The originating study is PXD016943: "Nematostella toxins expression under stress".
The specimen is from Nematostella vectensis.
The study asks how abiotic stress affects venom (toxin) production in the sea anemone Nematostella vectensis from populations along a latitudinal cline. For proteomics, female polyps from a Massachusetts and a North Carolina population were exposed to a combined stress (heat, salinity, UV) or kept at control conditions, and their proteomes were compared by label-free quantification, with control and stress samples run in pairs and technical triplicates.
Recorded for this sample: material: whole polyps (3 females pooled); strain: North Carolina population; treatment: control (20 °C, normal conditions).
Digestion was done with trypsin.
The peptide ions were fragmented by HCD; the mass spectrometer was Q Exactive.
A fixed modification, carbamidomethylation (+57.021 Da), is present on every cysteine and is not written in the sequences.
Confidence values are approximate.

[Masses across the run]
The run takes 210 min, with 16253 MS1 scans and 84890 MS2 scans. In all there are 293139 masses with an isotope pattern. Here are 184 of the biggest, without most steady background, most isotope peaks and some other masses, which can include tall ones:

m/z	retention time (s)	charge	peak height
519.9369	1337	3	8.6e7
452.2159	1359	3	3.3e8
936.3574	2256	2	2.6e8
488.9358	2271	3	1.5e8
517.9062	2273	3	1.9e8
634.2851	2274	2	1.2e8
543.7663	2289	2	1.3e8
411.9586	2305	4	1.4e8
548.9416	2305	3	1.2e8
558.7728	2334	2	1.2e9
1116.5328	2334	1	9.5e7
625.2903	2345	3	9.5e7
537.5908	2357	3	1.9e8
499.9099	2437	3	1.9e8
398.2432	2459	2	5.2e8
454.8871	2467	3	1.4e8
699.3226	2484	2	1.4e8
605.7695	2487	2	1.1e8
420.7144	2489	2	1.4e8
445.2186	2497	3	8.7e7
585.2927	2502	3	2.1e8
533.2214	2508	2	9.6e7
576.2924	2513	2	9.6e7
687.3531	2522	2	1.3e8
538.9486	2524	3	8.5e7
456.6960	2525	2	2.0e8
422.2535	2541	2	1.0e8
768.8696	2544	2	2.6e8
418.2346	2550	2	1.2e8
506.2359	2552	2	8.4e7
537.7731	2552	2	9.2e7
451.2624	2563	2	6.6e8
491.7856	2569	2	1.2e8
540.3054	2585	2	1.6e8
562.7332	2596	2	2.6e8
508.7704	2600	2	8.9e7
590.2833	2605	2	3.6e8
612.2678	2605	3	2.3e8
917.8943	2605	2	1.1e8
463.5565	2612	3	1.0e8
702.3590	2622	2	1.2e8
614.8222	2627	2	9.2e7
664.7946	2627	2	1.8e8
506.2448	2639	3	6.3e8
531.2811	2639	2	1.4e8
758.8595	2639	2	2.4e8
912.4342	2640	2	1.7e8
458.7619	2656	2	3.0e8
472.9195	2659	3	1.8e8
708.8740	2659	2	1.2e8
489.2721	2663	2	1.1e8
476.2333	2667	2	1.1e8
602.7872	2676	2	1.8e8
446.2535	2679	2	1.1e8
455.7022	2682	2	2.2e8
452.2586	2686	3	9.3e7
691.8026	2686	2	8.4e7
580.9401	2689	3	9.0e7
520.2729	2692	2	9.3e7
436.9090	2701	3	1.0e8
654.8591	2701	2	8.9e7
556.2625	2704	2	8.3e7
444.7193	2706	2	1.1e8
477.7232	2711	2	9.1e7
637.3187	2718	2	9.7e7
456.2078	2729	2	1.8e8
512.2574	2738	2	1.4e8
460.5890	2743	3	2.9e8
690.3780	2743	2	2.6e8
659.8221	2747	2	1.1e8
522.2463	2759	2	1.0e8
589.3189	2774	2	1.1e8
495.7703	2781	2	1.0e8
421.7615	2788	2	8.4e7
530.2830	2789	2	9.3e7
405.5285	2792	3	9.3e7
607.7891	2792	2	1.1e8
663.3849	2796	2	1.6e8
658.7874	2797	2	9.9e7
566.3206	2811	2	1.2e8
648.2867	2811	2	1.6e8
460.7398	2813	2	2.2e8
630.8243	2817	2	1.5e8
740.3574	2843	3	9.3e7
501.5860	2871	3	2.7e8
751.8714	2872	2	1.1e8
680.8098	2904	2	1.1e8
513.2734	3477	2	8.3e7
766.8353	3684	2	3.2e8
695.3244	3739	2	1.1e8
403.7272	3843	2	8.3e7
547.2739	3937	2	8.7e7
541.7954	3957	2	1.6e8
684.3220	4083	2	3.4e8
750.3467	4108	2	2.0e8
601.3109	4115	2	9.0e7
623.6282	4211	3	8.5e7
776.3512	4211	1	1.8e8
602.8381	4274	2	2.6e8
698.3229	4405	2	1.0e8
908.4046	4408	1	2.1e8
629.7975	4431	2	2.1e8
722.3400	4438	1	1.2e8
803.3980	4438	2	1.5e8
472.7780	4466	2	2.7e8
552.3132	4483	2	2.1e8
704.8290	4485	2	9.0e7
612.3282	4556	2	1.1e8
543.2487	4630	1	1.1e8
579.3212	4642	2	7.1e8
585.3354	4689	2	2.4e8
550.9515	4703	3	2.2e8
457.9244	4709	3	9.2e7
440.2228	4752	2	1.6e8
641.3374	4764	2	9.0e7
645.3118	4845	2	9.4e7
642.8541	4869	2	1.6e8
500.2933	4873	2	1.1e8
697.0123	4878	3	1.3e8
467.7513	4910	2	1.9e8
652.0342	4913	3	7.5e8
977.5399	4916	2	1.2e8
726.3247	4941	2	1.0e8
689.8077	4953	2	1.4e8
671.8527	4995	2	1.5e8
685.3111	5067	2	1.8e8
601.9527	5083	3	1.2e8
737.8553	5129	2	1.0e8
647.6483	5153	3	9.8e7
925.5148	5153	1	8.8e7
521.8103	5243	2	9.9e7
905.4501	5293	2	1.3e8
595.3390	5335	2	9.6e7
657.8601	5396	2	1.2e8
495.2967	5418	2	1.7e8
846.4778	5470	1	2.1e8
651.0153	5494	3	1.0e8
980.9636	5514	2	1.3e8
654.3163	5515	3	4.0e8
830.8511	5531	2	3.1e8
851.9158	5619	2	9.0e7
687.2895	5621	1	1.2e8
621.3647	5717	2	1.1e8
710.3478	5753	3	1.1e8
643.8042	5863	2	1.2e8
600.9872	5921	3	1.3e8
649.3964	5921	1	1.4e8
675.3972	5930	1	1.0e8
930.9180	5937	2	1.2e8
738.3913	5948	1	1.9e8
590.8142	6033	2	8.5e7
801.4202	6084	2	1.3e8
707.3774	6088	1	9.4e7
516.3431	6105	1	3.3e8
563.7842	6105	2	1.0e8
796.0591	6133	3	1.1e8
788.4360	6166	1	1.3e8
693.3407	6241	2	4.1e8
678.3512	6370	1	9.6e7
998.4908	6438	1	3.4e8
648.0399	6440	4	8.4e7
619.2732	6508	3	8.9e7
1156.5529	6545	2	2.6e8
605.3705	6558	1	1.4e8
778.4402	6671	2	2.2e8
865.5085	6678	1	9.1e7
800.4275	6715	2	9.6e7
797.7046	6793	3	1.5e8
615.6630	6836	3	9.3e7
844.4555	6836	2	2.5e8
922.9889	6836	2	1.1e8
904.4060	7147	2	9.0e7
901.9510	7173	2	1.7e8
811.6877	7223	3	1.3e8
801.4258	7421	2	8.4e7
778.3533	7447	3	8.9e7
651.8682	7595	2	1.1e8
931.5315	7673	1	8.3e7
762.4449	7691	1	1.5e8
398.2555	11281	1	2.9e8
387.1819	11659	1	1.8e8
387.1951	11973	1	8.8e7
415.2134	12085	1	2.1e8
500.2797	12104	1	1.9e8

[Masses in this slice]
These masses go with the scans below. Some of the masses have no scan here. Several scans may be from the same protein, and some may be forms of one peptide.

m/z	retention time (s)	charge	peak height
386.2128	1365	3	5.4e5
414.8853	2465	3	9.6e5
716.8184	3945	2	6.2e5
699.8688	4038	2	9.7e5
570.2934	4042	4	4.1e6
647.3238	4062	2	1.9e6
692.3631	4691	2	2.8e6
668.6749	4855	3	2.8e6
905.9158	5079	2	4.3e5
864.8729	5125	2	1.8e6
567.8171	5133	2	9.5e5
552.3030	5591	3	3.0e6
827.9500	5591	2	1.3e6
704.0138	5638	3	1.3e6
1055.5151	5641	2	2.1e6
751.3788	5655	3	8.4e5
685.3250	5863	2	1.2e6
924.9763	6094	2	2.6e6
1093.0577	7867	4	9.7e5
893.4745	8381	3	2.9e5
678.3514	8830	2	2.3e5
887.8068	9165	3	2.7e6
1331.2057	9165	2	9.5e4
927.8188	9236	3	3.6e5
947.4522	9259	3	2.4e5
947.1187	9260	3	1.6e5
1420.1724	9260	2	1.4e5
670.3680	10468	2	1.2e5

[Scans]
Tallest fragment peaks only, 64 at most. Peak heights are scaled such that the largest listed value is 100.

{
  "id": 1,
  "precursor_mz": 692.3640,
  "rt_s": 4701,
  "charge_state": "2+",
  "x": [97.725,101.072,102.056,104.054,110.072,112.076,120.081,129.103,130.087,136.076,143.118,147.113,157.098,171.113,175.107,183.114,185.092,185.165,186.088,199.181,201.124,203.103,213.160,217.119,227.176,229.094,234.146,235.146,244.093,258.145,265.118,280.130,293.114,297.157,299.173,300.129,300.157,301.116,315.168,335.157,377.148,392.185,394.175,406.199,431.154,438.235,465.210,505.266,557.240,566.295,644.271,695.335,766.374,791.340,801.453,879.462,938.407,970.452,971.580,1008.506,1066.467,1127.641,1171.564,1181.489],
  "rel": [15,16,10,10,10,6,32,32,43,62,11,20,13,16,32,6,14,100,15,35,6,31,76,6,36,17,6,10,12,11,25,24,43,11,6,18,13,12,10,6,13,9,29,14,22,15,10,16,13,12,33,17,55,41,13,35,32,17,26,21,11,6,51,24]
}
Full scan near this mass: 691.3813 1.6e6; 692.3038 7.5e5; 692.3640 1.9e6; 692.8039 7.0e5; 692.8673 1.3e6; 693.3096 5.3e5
Best candidate: IVYEIAEQYQK
ID confidence: high
Marked peaks: 101.072 is Imm-Q, 102.056 is Imm-E, 129.103 is y(1)-H2O, 130.087 is y(1)-NH3, 136.076 is Imm-Y, 147.113 is y(1), 185.165 is a(2), 213.160 is b(2), 258.145 is y(2)-NH3, 392.185 is internal-VYE, 406.199 is internal-YEI, 438.235 is y(3), 505.266 is b(4), 566.295 is y(4), 695.335 is y(5), 766.374 is y(6), 879.462 is y(7), 1008.506 is y(8), 1171.564 is y(9)

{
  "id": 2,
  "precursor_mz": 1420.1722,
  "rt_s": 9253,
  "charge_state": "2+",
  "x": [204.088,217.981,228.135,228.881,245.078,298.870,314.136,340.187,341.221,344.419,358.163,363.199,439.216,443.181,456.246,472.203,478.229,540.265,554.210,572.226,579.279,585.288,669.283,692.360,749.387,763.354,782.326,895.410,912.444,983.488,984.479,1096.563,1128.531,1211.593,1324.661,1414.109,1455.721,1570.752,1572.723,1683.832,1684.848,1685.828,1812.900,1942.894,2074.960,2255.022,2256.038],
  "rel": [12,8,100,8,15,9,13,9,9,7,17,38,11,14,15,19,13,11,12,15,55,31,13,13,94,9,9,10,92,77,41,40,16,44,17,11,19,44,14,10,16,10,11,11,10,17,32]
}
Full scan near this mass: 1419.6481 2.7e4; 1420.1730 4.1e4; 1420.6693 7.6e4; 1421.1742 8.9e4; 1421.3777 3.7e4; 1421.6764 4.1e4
Best candidate: LNLDEPTDEELDMLDLAYGLTDTSR
ID confidence: high
Marked peaks: 228.135 is b(2), 245.078 is internal-DE, 314.136 is internal-PTD, 341.221 is b(3), 358.163 is internal-LDE, 363.199 is y(3), 439.216 is b(4)-NH3, 443.181 is internal-DEPT, 456.246 is b(4), 472.203 is internal-NLDE, 478.229 is y(4), 572.226 is internal-PTDEE, 579.279 is y(5), 585.288 is b(5), 692.360 is y(6), 749.387 is y(7), 895.410 is y(8)-NH3, 912.444 is y(8), 983.488 is y(9), 1096.563 is y(10), 1211.593 is y(11), 1324.661 is y(12), 1455.721 is y(13), 1570.752 is y(14), 1683.832 is y(15), 1684.848 is y(15) isotope, 1812.900 is y(16), 2255.022 is y(20), 2256.038 is y(20) isotope

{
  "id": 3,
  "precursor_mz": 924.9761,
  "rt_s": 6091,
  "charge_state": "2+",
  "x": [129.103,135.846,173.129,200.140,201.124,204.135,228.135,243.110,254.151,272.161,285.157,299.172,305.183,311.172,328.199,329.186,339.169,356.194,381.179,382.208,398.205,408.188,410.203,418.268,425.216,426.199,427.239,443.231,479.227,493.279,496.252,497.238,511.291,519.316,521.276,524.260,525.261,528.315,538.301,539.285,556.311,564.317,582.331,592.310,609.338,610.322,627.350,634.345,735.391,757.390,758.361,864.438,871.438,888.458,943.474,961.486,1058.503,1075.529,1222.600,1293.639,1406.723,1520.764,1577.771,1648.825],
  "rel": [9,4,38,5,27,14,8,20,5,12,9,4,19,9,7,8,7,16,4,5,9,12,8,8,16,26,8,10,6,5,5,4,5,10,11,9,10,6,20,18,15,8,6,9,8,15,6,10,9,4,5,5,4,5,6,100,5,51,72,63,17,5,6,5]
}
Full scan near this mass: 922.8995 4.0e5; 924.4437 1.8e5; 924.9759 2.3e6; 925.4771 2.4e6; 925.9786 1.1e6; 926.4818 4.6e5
Best candidate: SIAGNLAFNPETDTLTGK
ID confidence: high
Marked peaks: 129.103 is y(1)-H2O, 173.129 is a(2), 200.140 is internal-NL-CO, 201.124 is b(2), 204.135 is y(2), 228.135 is internal-NL, 243.110 is internal-AGN, 254.151 is b(3)-H2O, 272.161 is b(3), 285.157 is internal-GNL, 299.172 is internal-NLA, 305.183 is y(3), 311.172 is b(4)-H2O, 329.186 is b(4), 356.194 is internal-IAGN, 418.268 is y(4), 425.216 is b(5)-H2O, 426.199 is b(5)-NH3, 443.231 is b(5), 519.316 is y(5), 528.315 is a(6), 538.301 is b(6)-H2O, 539.285 is b(6)-NH3, 556.311 is b(6), 609.338 is b(7)-H2O, 610.322 is b(7)-NH3, 627.350 is b(7), 634.345 is y(6), 735.391 is y(7), 757.390 is b(8)-NH3, 864.438 is y(8), 871.438 is b(9)-NH3, 888.458 is b(9), 943.474 is y(9)-H2O, 961.486 is y(9), 1058.503 is y(10)-NH3, 1075.529 is y(10), 1222.600 is y(11), 1293.639 is y(12), 1406.723 is y(13), 1520.764 is y(14), 1648.825 is y(16)

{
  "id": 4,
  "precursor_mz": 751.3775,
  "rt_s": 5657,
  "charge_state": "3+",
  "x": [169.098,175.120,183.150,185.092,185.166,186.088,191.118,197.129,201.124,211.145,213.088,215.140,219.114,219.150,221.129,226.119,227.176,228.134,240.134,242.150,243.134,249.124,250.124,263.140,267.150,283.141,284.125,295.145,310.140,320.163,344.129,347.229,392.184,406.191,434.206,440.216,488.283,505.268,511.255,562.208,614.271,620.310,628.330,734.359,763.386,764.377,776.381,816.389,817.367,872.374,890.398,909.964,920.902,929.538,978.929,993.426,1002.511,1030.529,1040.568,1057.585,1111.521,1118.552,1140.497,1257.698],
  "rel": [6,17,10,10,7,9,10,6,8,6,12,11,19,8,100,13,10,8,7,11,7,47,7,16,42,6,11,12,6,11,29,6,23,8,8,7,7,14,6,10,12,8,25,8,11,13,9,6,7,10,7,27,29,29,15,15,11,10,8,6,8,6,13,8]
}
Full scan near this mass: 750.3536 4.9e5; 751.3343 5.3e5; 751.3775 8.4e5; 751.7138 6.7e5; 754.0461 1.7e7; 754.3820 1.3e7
Best candidate: TFANPADYDSIQPEDKLSLK
ID confidence: fairly high
Marked peaks: 221.129 is a(2), 249.124 is b(2), 283.141 is internal-ANP, 284.125 is internal-PAD, 320.163 is b(3), 347.229 is y(3), 434.206 is b(4), 909.964 is y(16)++, 929.538 is y(8), 1002.511 is y(18)++, 1040.568 is y(9)-NH3, 1057.585 is y(9), 1257.698 is y(11)

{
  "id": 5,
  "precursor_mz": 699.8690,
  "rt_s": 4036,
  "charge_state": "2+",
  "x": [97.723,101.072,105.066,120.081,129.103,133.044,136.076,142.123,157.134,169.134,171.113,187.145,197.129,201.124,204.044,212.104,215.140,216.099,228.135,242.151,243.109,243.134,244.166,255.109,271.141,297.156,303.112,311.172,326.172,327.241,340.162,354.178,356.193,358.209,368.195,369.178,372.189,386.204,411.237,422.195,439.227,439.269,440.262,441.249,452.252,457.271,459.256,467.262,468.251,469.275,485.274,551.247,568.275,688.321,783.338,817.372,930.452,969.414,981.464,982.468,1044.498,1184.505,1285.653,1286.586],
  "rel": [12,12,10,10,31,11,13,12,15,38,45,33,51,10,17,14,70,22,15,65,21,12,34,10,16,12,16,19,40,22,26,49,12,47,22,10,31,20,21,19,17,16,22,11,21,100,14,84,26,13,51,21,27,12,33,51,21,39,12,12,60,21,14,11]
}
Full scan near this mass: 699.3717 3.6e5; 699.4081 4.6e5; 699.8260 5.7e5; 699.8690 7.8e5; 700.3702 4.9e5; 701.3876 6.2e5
Best candidate: IGAINIENDTPNK
ID confidence: high
Marked peaks: 129.103 is y(1)-H2O, 171.113 is b(2), 242.151 is b(3), 356.193 is internal-GAIN, 358.209 is y(3), 441.249 is y(4)-H2O, 452.252 is b(5)-NH3, 459.256 is y(4), 469.275 is b(5), 688.321 is y(6), 817.372 is y(7), 930.452 is y(8), 1044.498 is y(9), 1285.653 is y(12)

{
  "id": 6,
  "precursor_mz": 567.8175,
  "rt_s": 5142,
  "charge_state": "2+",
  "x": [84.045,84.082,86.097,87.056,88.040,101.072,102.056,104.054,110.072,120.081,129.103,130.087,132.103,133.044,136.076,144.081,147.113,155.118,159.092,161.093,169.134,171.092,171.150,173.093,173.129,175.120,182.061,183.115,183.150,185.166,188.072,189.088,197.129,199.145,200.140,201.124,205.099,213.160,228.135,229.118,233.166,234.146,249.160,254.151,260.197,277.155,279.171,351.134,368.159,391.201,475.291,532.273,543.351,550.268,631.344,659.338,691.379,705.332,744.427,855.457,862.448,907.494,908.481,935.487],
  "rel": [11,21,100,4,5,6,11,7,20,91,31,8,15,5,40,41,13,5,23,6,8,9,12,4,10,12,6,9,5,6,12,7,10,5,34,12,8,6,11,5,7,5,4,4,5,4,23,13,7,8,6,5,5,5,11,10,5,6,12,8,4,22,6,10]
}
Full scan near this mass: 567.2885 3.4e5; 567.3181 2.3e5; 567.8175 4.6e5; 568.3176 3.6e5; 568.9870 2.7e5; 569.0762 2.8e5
Best candidate: NLYLVEVER
ID confidence: high
Marked peaks: 84.045 is Imm-E-H2O, 86.097 is Imm-L/I, 87.056 is a(1), 102.056 is Imm-E, 136.076 is Imm-Y, 175.120 is y(1), 200.140 is a(2), 228.135 is b(2), 391.201 is b(3), 532.273 is y(4), 631.344 is y(5), 744.427 is y(6), 907.494 is y(7)

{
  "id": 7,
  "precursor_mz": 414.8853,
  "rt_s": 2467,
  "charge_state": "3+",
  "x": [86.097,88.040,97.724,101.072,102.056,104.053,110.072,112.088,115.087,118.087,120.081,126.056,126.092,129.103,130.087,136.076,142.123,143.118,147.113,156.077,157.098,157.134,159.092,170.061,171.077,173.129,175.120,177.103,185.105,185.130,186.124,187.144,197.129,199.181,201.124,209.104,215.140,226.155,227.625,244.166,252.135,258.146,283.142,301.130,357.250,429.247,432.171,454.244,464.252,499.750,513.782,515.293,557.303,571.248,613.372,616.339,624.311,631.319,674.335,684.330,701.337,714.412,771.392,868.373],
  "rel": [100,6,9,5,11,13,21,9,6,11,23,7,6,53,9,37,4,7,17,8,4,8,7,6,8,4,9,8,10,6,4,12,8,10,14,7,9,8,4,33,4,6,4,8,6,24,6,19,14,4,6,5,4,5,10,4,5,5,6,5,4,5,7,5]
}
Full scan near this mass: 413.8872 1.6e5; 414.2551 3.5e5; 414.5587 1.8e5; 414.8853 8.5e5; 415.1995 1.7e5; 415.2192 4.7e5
Best candidate: ESVRPSDDLPK
ID confidence: high
Marked peaks: 86.097 is Imm-L/I, 88.040 is Imm-D, 102.056 is a(1), 112.088 is Imm-R-NH3, 129.103 is y(1)-H2O, 130.087 is y(1)-NH3, 147.113 is y(1), 226.155 is y(2)-H2O, 227.625 is b(4)-H2O++, 244.166 is y(2), 357.250 is y(3), 454.244 is b(4)-H2O, 464.252 is y(8)++, 513.782 is y(9)++, 557.303 is y(10)++, 674.335 is y(6), 771.392 is y(7), 868.373 is b(8)-H2O

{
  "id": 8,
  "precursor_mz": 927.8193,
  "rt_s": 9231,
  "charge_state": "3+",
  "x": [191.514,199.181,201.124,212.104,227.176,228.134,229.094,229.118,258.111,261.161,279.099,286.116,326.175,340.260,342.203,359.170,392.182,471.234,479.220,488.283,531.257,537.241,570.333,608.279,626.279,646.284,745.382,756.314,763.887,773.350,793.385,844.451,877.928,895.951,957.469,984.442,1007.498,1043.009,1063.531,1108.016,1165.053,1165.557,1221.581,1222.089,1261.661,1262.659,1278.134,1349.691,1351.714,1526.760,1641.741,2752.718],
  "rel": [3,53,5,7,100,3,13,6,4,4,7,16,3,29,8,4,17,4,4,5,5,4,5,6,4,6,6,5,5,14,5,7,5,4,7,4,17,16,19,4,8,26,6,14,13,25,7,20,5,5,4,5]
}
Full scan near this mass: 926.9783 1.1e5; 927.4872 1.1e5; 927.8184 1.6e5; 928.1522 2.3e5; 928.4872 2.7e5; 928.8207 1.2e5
Best candidate: ILLLDEATSALDSESEHLVQEALER
ID confidence: fairly high
Marked peaks: 199.181 is a(2), 201.124 is internal-LD-CO, 227.176 is b(2), 228.134 is internal-VQ, 229.118 is internal-LD, 258.111 is internal-QE, 340.260 is b(3), 342.203 is internal-LLD, 488.283 is y(4), 745.382 is y(6), 763.887 is y(13)++, 844.451 is y(7), 877.928 is y(15)++, 1007.498 is y(18)++, 1043.009 is y(19)++, 1165.053 is y(21)++, 1221.581 is y(22)++, 1222.089 is y(22)++ isotope, 1278.134 is y(23)++, 1526.760 is y(13), 1641.741 is y(14)

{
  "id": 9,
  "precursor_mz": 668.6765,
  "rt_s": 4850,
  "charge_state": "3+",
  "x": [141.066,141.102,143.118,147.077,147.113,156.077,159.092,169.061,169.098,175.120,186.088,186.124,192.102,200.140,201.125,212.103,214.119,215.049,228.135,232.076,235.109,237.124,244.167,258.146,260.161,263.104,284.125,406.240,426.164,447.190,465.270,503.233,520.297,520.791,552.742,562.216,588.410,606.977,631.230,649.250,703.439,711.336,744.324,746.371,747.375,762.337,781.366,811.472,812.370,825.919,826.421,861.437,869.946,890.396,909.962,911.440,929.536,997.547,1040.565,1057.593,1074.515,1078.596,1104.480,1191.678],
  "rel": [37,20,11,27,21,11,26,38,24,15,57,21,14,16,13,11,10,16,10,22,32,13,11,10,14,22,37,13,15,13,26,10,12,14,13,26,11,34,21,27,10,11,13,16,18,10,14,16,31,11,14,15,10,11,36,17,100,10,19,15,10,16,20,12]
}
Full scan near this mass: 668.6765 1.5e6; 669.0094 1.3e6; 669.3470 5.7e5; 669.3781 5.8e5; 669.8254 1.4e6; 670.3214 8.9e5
Against scan 4, this peptide measures about 248.10 Da lighter. The peaks in common include that scan's y(8), y(9) and y(16)++.
Best candidate: ANPADYDSIQPEDKLSLK
ID confidence: fairly high
Marked peaks: 147.113 is y(1), 169.061 is b(2)-NH3, 186.088 is b(2), 284.125 is internal-PAD, 447.190 is internal-PADY, 465.270 is y(8)++, 520.297 is y(9)-H2O++, 520.791 is y(9)-NH3++, 562.216 is internal-PADYD, 588.410 is y(5), 606.977 is y(16)+++, 649.250 is internal-PADYDS, 703.439 is y(6), 825.919 is y(14)++, 826.421 is y(14)++ isotope, 861.437 is y(15)++, 909.962 is y(16)++, 929.536 is y(8), 1040.565 is y(9)-NH3, 1057.593 is y(9)

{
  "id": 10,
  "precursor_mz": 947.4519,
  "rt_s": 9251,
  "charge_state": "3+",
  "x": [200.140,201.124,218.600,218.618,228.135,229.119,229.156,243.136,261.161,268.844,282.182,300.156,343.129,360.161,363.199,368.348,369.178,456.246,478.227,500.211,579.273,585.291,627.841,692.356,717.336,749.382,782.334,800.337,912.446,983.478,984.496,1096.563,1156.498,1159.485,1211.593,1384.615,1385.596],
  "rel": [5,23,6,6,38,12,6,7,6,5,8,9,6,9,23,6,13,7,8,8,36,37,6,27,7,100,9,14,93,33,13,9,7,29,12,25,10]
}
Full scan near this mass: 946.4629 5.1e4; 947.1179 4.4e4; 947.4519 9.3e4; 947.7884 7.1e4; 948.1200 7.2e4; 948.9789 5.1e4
Best candidate: LNLDEPTDEELDMLDLAYGLTDTSR selected as M+1
ID confidence: high
Marked peaks: 200.140 is a(2), 201.124 is internal-LD-CO, 228.135 is b(2), 229.119 is internal-LD, 243.136 is internal-EL, 300.156 is internal-DLA, 360.161 is internal-LDM, 363.199 is y(3), 456.246 is b(4), 478.227 is y(4), 579.273 is y(5), 585.291 is b(5), 692.356 is y(6), 749.382 is y(7), 912.446 is y(8), 983.478 is y(9), 1096.563 is y(10), 1156.498 is b(10), 1211.593 is y(11), 1384.615 is b(12)

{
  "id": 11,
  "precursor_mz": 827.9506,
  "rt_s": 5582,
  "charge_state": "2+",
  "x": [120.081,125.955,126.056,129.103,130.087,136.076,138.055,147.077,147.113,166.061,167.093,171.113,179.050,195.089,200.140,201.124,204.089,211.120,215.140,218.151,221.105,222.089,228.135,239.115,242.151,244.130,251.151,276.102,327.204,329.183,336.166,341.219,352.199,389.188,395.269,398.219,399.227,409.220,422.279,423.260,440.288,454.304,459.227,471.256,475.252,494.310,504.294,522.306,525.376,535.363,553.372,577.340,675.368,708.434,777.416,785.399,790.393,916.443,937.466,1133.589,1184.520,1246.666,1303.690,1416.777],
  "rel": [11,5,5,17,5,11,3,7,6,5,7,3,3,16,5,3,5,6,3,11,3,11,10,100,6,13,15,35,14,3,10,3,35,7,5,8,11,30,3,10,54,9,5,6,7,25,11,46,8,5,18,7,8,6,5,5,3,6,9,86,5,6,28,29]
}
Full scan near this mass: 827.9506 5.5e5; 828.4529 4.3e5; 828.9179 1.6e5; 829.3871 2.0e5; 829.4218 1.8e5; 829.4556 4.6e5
Best candidate: THLGLPVFDTVQEAK
ID confidence: high
Marked peaks: 120.081 is Imm-F, 129.103 is y(1)-H2O, 130.087 is y(1)-NH3, 147.113 is y(1), 171.113 is internal-LG, 200.140 is y(2)-H2O, 201.124 is y(2)-NH3, 211.120 is a(2), 218.151 is y(2), 221.105 is b(2)-H2O, 228.135 is internal-VQ, 239.115 is b(2), 251.151 is internal-HL, 329.183 is y(3)-H2O, 352.199 is b(3), 409.220 is b(4), 459.227 is internal-PVFD, 475.252 is y(4), 494.310 is a(5), 504.294 is b(5)-H2O, 522.306 is b(5), 675.368 is y(6), 777.416 is y(14)++, 790.393 is y(7), 937.466 is y(8), 1133.589 is y(10), 1246.666 is y(11), 1303.690 is y(12), 1416.777 is y(13)

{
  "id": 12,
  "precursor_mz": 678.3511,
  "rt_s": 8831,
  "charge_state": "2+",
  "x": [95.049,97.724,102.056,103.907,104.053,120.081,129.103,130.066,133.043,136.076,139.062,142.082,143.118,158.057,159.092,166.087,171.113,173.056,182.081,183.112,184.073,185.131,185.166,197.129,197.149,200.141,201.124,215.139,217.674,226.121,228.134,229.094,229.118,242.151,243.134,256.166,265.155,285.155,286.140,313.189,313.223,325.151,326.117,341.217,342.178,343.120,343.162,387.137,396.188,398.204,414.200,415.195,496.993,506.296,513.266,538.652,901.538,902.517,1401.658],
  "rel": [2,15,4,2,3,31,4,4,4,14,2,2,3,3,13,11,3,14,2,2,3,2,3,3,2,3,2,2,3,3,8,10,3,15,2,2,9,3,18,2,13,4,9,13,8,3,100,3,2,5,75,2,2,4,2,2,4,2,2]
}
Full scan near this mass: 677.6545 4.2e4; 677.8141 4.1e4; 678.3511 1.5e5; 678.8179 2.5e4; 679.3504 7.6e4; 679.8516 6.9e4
Best candidate: no reliable match

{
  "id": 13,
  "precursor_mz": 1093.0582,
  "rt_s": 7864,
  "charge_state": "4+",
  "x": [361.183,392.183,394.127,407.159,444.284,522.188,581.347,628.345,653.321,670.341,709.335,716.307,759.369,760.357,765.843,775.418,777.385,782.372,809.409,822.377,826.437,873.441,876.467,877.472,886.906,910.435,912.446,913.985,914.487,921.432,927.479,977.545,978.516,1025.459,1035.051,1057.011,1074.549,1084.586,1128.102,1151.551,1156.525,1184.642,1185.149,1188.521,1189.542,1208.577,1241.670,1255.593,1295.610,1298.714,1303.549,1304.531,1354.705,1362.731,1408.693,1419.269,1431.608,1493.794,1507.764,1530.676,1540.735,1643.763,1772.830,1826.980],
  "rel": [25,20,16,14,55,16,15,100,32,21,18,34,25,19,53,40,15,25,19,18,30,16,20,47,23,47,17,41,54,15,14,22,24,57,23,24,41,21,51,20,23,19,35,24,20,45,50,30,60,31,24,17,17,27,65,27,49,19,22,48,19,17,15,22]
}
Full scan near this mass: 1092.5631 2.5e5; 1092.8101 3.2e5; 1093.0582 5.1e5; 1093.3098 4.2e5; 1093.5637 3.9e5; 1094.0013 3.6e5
Best candidate: HLLSSDEGADYDQVIEINLSVLEPHVNGPFTPDLAHPISK selected as M+2
ID confidence: high
Marked peaks: 394.127 is internal-DYD, 407.159 is internal-YDQ, 444.284 is y(4), 522.188 is internal-DYDQ, 581.347 is y(5), 716.307 is b(13)++, 765.843 is b(14)++, 782.372 is b(7), 822.377 is b(15)++, 886.906 is b(16)++, 910.435 is b(9), 913.985 is y(17)++, 914.487 is y(17)++ isotope, 977.545 is y(9), 978.516 is y(18)++, 1025.459 is b(10), 1035.051 is y(19)++, 1057.011 is b(19)++, 1084.586 is y(20)++, 1128.102 is y(21)++, 1184.642 is y(22)++, 1185.149 is y(22)++ isotope, 1188.521 is b(11), 1241.670 is y(23)++, 1303.549 is b(12), 1362.731 is y(25)++, 1419.269 is y(26)++, 1431.608 is b(13), 1493.794 is y(14), 1530.676 is b(14), 1643.763 is b(15), 1826.980 is y(17)

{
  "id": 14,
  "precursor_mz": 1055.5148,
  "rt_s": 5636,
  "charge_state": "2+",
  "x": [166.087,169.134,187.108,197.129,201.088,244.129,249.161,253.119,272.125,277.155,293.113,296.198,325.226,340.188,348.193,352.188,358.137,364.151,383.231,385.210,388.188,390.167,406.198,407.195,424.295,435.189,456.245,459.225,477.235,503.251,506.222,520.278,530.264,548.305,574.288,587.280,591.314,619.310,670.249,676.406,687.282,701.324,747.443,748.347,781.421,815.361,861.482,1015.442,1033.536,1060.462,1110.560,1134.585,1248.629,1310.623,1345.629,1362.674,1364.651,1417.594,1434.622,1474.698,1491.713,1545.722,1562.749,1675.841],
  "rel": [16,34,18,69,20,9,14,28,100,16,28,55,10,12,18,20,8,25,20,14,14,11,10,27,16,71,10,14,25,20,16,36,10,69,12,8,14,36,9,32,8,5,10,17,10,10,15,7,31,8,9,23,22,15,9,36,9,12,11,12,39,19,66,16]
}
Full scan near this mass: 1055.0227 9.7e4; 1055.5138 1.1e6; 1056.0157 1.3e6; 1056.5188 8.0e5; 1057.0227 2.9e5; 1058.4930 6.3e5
Best candidate: AAEYLAENNTGDNAKPVVSF
ID confidence: high
Marked peaks: 166.087 is y(1), 169.134 is internal-PV-CO, 187.108 is internal-VS, 197.129 is internal-PV, 201.088 is internal-AE, 244.129 is a(3), 249.161 is internal-YL-CO, 253.119 is y(2), 272.125 is b(3), 277.155 is internal-YL, 293.113 is internal-EY, 296.198 is internal-PVV, 325.226 is internal-KPV, 348.193 is internal-YLA, 352.188 is y(3), 358.137 is internal-ENN, 364.151 is internal-AEY, 383.231 is internal-PVVS, 388.188 is internal-EYL-H2O, 406.198 is internal-EYL, 407.195 is a(4), 424.295 is internal-KPVV, 435.189 is b(4), 477.235 is internal-AEYL, 530.264 is b(5)-H2O, 548.305 is y(5), 591.314 is a(6), 619.310 is b(6), 676.406 is y(6), 747.443 is y(7), 748.347 is b(7), 861.482 is y(8), 1033.536 is y(10), 1060.462 is b(10)-NH3, 1134.585 is y(11), 1248.629 is y(12), 1362.674 is y(13), 1417.594 is b(14)-NH3, 1434.622 is b(14), 1474.698 is y(14)-NH3, 1491.713 is y(14), 1545.722 is y(15)-NH3, 1562.749 is y(15), 1675.841 is y(16)

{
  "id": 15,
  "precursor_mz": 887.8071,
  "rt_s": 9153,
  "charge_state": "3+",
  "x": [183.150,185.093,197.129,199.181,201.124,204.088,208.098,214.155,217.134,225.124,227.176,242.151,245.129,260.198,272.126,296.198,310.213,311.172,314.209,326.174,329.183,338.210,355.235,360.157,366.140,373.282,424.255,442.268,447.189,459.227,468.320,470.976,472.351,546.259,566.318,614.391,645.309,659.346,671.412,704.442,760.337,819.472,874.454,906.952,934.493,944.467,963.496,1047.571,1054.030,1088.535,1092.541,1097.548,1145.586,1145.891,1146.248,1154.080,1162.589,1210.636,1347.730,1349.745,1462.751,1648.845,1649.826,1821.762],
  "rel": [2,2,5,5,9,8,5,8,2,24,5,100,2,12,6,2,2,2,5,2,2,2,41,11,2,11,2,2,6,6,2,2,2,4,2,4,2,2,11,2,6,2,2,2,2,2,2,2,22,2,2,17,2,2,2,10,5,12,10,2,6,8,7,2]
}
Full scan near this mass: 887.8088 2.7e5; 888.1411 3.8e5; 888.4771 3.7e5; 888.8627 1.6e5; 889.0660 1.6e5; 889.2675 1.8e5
Best candidate: LQLLSPFDVWDGKDLDDMTVLIK
ID confidence: high
Marked peaks: 185.093 is internal-SP, 199.181 is internal-LL-CO, 201.124 is internal-LS, 214.155 is a(2), 217.134 is internal-PF-CO, 225.124 is b(2)-NH3, 227.176 is internal-LL, 242.151 is b(2), 245.129 is internal-PF, 260.198 is y(2), 296.198 is internal-LLS-H2O, 314.209 is internal-LLS, 338.210 is b(3)-NH3, 355.235 is b(3), 360.157 is internal-PFD, 373.282 is y(3), 442.268 is internal-QLLS, 447.189 is internal-SPFD, 459.227 is internal-PFDV, 468.320 is b(4), 472.351 is y(4), 645.309 is internal-PFDVW, 704.442 is y(6), 760.337 is internal-PFDVWD, 819.472 is y(7), 874.454 is y(15)++, 934.493 is y(8), 1047.571 is y(9), 1054.030 is y(18)++, 1088.535 is y(19)-H2O++, 1097.548 is y(19)++, 1145.586 is y(10)-NH3, 1154.080 is y(20)++, 1210.636 is y(21)++, 1347.730 is y(12), 1462.751 is y(13), 1648.845 is y(14)

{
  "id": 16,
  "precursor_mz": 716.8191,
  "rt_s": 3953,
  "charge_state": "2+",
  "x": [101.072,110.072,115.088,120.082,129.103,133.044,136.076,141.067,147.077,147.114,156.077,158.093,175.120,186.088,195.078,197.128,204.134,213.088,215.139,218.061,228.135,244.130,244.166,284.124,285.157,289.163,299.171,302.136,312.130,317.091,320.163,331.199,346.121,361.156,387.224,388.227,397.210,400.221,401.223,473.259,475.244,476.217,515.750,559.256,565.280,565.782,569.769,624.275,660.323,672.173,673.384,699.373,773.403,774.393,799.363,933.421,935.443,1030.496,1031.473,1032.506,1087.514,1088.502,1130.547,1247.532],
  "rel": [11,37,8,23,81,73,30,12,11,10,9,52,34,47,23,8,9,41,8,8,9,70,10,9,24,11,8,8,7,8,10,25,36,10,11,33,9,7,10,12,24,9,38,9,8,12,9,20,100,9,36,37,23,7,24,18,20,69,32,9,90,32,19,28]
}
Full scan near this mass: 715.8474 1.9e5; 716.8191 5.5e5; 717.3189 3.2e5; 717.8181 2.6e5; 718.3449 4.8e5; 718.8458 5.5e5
Best candidate: NACGPCIGQWNR
ID confidence: high
Marked peaks: 101.072 is Imm-Q, 133.044 is Imm-C(cam), 158.093 is a(2), 175.120 is y(1), 186.088 is b(2), 289.163 is y(2), 299.171 is internal-IGQ, 346.121 is b(3), 475.244 is y(3), 515.750 is y(8)++, 624.275 is y(10)++, 660.323 is y(5), 773.403 is y(6), 1030.496 is y(8), 1087.514 is y(9), 1247.532 is y(10)

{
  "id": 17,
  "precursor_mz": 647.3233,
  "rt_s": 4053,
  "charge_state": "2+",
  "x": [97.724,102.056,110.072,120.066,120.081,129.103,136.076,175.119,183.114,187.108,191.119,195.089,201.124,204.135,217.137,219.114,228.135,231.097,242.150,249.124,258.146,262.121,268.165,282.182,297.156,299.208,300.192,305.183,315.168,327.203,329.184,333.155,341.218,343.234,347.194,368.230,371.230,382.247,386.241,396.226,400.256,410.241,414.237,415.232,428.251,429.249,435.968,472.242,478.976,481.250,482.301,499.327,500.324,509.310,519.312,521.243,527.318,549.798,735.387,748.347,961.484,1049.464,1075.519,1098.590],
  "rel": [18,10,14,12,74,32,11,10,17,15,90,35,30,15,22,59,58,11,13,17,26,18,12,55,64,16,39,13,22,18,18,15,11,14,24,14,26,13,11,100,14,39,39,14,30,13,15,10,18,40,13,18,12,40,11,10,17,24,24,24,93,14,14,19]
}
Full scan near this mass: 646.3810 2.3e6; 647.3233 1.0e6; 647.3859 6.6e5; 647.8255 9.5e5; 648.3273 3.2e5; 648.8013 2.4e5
Relative to scan 3, the neutral mass is about 555.31 Da lighter. Shared peaks include scan 3's y(2), y(3), y(5), y(7), y(9) and y(10). Shifted by that mass: scan 3's b(9) to 333.155 (b(3) here).
Best candidate: AFNPETDTLTGK
ID confidence: high
Marked peaks: 102.056 is Imm-E, 120.081 is Imm-F, 129.103 is y(1)-H2O, 187.108 is y(2)-NH3, 191.119 is a(2), 204.135 is y(2), 219.114 is b(2), 305.183 is y(3), 333.155 is b(3), 400.256 is y(4)-H2O, 472.242 is y(9)-H2O++, 481.250 is y(9)++, 519.312 is y(5), 735.387 is y(7), 961.484 is y(9), 1075.519 is y(10)

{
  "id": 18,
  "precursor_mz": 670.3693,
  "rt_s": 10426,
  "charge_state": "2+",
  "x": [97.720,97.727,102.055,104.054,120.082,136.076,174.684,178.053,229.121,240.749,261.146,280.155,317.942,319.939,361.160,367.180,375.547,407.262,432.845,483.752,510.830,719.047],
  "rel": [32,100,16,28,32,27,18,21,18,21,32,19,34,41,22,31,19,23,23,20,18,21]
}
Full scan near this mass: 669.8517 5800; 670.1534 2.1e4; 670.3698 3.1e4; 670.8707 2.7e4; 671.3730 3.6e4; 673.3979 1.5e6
Best candidate: unassigned

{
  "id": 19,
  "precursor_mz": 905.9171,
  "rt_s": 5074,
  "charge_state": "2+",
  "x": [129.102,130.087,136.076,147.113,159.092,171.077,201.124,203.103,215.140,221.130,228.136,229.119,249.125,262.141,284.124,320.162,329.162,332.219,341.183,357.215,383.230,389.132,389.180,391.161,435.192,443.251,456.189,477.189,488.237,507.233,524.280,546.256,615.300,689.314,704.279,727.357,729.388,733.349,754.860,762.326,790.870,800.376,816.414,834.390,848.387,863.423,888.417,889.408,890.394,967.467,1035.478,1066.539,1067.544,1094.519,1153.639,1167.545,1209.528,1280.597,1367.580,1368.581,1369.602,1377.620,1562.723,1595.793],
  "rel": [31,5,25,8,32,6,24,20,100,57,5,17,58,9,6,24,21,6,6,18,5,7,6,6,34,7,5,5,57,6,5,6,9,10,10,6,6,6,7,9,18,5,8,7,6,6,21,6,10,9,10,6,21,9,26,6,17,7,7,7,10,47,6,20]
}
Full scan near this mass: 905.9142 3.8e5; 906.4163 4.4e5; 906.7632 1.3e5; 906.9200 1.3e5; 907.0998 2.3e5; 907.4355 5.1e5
Against scan 4, the neutral mass is about 441.29 Da lighter. Recurring here: scan 4's b(2) and b(3). Shifted by that mass, divided by the ion's charge: scan 4's y(8) to 488.237 (y(4) here), y(11) to 816.414 (y(7) here), y(16)++ to 689.314 (y(12)++ here).
Best candidate: TFANPADYDSIQPEDK
ID confidence: high
Marked peaks: 129.102 is y(1)-H2O, 130.087 is y(1)-NH3, 136.076 is Imm-Y, 147.113 is y(1), 221.130 is a(2), 249.125 is b(2), 262.141 is y(2), 284.124 is internal-PAD, 320.162 is b(3), 488.237 is y(4), 689.314 is y(12)++, 729.388 is y(6), 816.414 is y(7), 1209.528 is y(10), 1377.620 is y(12)

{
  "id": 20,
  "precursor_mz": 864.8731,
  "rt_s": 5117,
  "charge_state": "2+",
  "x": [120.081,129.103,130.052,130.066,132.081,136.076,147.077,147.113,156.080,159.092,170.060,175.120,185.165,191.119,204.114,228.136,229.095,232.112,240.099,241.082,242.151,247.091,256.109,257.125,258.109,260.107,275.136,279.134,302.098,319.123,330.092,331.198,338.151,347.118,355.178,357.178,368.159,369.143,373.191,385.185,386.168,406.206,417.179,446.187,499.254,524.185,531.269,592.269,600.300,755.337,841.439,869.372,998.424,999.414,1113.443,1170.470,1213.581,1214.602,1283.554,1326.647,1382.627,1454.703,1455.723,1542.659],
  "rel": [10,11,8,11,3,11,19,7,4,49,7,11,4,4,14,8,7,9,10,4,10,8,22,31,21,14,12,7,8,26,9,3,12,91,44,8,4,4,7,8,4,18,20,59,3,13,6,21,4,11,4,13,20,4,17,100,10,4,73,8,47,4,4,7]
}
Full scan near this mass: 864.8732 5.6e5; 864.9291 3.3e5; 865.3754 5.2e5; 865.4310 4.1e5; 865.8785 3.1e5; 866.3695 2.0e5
Best candidate: WCVIGDENYGEGSSR
ID confidence: high
Marked peaks: 136.076 is Imm-Y, 159.092 is Imm-W, 175.120 is y(1), 232.112 is internal-CV-CO, 260.107 is internal-CV, 302.098 is internal-GDE, 319.123 is a(2), 347.118 is b(2), 373.191 is internal-CVI, 406.206 is y(4), 446.187 is b(3), 592.269 is y(6), 755.337 is y(7), 869.372 is y(8), 998.424 is y(9), 1113.443 is y(10), 1170.470 is y(11), 1283.554 is y(12), 1382.627 is y(13), 1542.659 is y(14)

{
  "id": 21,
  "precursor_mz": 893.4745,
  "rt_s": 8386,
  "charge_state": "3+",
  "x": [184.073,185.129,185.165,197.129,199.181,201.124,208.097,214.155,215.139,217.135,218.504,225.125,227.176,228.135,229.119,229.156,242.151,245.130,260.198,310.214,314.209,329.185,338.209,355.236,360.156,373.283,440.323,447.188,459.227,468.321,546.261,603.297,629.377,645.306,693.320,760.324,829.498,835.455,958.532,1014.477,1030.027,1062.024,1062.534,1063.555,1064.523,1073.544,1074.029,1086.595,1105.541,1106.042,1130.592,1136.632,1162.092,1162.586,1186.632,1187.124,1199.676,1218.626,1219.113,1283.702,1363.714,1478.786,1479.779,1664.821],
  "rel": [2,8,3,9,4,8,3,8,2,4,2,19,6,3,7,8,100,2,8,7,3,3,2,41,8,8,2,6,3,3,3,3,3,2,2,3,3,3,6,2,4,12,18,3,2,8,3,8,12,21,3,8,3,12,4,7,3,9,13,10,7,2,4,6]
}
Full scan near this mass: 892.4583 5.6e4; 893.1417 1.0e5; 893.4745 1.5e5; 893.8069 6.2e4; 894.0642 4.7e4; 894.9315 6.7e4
Best candidate: LQLLSPFDVWDGKDLDDM[Oxidation]TVLIK selected as M+1
ID confidence: fairly high
Marked peaks: 199.181 is internal-LL-CO, 201.124 is internal-LS, 214.155 is a(2), 217.135 is internal-PF-CO, 225.125 is b(2)-NH3, 227.176 is internal-LL, 229.119 is internal-DL, 242.151 is b(2), 245.130 is internal-PF, 260.198 is y(2), 314.209 is internal-LLS, 338.209 is b(3)-NH3, 355.236 is b(3), 360.156 is internal-PFD, 373.283 is y(3), 440.323 is a(4), 447.188 is internal-SPFD, 459.227 is internal-PFDV, 468.321 is b(4), 645.306 is internal-PFDVW, 835.455 is y(7), 1030.027 is y(18)-CH4SO++, 1062.024 is y(18)++, 1062.534 is y(18)++ isotope, 1073.544 is y(19)-CH4SO++, 1105.541 is y(19)++, 1106.042 is y(19)++ isotope, 1162.092 is y(20)++, 1162.586 is y(20)++ isotope, 1186.632 is y(21)-CH4SO++, 1187.124 is y(21)-CH4SO++ isotope, 1218.626 is y(21)++, 1363.714 is y(12), 1664.821 is y(14)

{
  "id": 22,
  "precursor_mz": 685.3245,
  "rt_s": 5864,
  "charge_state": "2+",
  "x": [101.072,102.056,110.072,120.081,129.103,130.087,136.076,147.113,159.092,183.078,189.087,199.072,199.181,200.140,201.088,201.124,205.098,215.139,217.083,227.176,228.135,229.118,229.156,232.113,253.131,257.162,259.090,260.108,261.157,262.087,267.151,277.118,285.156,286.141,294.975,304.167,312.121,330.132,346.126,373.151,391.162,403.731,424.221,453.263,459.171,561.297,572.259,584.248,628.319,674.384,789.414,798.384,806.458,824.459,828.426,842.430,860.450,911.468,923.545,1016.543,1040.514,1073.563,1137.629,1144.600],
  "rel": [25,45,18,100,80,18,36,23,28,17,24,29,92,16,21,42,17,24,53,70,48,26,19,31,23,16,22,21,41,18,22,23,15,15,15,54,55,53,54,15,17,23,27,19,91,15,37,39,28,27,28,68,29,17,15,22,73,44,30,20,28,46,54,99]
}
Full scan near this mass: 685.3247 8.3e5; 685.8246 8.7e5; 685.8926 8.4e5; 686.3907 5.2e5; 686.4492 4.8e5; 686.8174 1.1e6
Best candidate: [Acetyl]-ASEELLTCYNK
ID confidence: high
Marked peaks: 102.056 is Imm-E, 129.103 is y(1)-H2O, 130.087 is y(1)-NH3, 136.076 is Imm-Y, 147.113 is y(1), 183.078 is b(2)-H2O, 201.088 is b(2), 261.157 is y(2), 312.121 is b(3)-H2O, 330.132 is b(3), 346.126 is internal-SEE, 424.221 is y(3), 459.171 is b(4), 572.259 is b(5), 584.248 is y(4), 798.384 is y(6), 911.468 is y(7), 1040.514 is y(8)

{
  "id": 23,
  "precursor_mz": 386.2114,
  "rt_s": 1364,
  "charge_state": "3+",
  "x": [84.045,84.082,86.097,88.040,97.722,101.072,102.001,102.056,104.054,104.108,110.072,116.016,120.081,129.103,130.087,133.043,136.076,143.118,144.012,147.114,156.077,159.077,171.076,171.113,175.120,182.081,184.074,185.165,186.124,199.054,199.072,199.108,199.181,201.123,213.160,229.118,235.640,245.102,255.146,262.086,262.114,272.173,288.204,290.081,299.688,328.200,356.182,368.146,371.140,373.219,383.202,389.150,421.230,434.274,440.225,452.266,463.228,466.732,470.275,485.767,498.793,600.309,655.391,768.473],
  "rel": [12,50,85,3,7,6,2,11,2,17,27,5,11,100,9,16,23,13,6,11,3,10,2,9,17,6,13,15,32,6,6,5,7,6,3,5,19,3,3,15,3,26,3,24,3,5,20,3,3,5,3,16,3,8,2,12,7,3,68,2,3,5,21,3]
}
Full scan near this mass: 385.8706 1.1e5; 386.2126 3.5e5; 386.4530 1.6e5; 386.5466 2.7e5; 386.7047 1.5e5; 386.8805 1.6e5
Best candidate: CEVIGKPTPR
ID confidence: high
Marked peaks: 84.045 is Imm-E-H2O, 84.082 is Imm-K-NH3, 86.097 is Imm-L/I, 102.056 is Imm-E, 133.043 is a(1), 143.118 is internal-IG-CO, 171.113 is internal-IG, 175.120 is y(1), 185.165 is internal-VI-CO, 186.124 is internal-GK, 199.108 is internal-PT, 201.123 is internal-EV-CO, 213.160 is internal-VI, 229.118 is internal-EV, 235.640 is y(4)++, 255.146 is y(2)-NH3, 262.086 is a(2), 272.173 is y(2), 290.081 is b(2), 299.688 is y(5)++, 328.200 is y(6)++, 371.140 is b(3)-H2O, 373.219 is y(3), 389.150 is b(3), 434.274 is y(8)++, 452.266 is y(4)-H2O, 470.275 is y(4), 498.793 is y(9)++, 655.391 is y(6), 768.473 is y(7)

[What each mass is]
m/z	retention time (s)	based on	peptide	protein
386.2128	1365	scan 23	CEVIGKPTPR	Ig-like domain-containing protein (A7RTE3)
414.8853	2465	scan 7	ESVRPSDDLPK	Cysteine and histidine-rich domain-containing protein 1 (A7S2K5)
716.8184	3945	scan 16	NACGPCIGQWNR	aconitate hydratase (A7RKR4)
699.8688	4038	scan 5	IGAINIENDTPNK	aconitate hydratase (A7RKR4)
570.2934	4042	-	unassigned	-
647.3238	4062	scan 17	AFNPETDTLTGK	aconitate hydratase (A7RKR4)
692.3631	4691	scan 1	IVYEIAEQYQK	Ig-like domain-containing protein (A7RTE3)
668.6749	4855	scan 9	ANPADYDSIQPEDKLSLK	aconitate hydratase (A7RKR4)
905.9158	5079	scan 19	TFANPADYDSIQPEDK	aconitate hydratase (A7RKR4)
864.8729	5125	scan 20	WCVIGDENYGEGSSR	aconitate hydratase (A7RKR4)
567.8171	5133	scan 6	NLYLVEVER	Ig-like domain-containing protein (A7RTE3)
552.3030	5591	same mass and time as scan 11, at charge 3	THLGLPVFDTVQEAK	Succinate--CoA ligase [ADP/GDP-forming] subunit alpha, mitochondrial (A7SLY9)
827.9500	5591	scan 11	THLGLPVFDTVQEAK	Succinate--CoA ligase [ADP/GDP-forming] subunit alpha, mitochondrial (A7SLY9)
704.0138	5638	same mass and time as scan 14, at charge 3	AAEYLAENNTGDNAKPVVSF	Succinate--CoA ligase [ADP/GDP-forming] subunit alpha, mitochondrial (A7SLY9)
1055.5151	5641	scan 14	AAEYLAENNTGDNAKPVVSF	Succinate--CoA ligase [ADP/GDP-forming] subunit alpha, mitochondrial (A7SLY9)
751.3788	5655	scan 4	TFANPADYDSIQPEDKLSLK	aconitate hydratase (A7RKR4)
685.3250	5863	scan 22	[Acetyl]-ASEELLTCYNK	Cysteine and histidine-rich domain-containing protein 1 (A7S2K5)
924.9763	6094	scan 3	SIAGNLAFNPETDTLTGK	aconitate hydratase (A7RKR4)
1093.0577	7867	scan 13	HLLSSDEGADYDQVIEINLSVLEPHVNGPFTPDLAHPISK selected as M+2	aconitate hydratase (A7RKR4)
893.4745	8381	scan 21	LQLLSPFDVWDGKDLDDM[Oxidation]TVLIK selected as M+1	aconitate hydratase (A7RKR4)
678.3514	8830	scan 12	unassigned	-
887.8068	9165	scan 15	LQLLSPFDVWDGKDLDDMTVLIK	aconitate hydratase (A7RKR4)
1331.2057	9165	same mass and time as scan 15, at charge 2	LQLLSPFDVWDGKDLDDMTVLIK	aconitate hydratase (A7RKR4)
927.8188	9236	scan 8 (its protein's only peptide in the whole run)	ILLLDEATSALDSESEHLVQEALER	ATP-binding cassette sub-family B member 10, mitochondrial (A7SAY5) (rests on one peptide)
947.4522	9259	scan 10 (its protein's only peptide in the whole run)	LNLDEPTDEELDMLDLAYGLTDTSR selected as M+1	2Fe-2S ferredoxin-type domain-containing protein (A7S2M1) (rests on one peptide)
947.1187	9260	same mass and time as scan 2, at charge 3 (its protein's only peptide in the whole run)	LNLDEPTDEELDMLDLAYGLTDTSR	2Fe-2S ferredoxin-type domain-containing protein (A7S2M1) (rests on one peptide)
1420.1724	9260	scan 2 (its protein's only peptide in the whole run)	LNLDEPTDEELDMLDLAYGLTDTSR	2Fe-2S ferredoxin-type domain-containing protein (A7S2M1) (rests on one peptide)
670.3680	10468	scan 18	unassigned	-

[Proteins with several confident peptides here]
- Scans 1, 6 and 23: 3 peptides of Ig-like domain-containing protein (NEMVEDRAFT_v1g240549, A7RTE3). These scans cover residues 467-476, 569-579 and 583-591 of its 957 residues.
- Scans 3, 4, 5, 9, 13, 15, 16, 17, 19, 20 and 21: 10 peptides of aconitate hydratase (NEMVEDRAFT_v1g179073, A7RKR4). These scans cover residues 227-266, 349-360, 403-420, 468-490, 522-534, 560-574 and 611-630 of its 681 residues.
- Scans 7 and 22: 2 peptides of Cysteine and histidine-rich domain-containing protein 1 (NEMVEDRAFT_v1g102256, A7S2K5). These scans cover residues 2-12 and 103-113 of its 325 residues.
- Scans 11 and 14: 2 peptides of Succinate--CoA ligase [ADP/GDP-forming] subunit alpha, mitochondrial (NEMVEDRAFT_v1g246109, A7SLY9). These scans cover residues 74-88 and 246-265 of its 331 residues.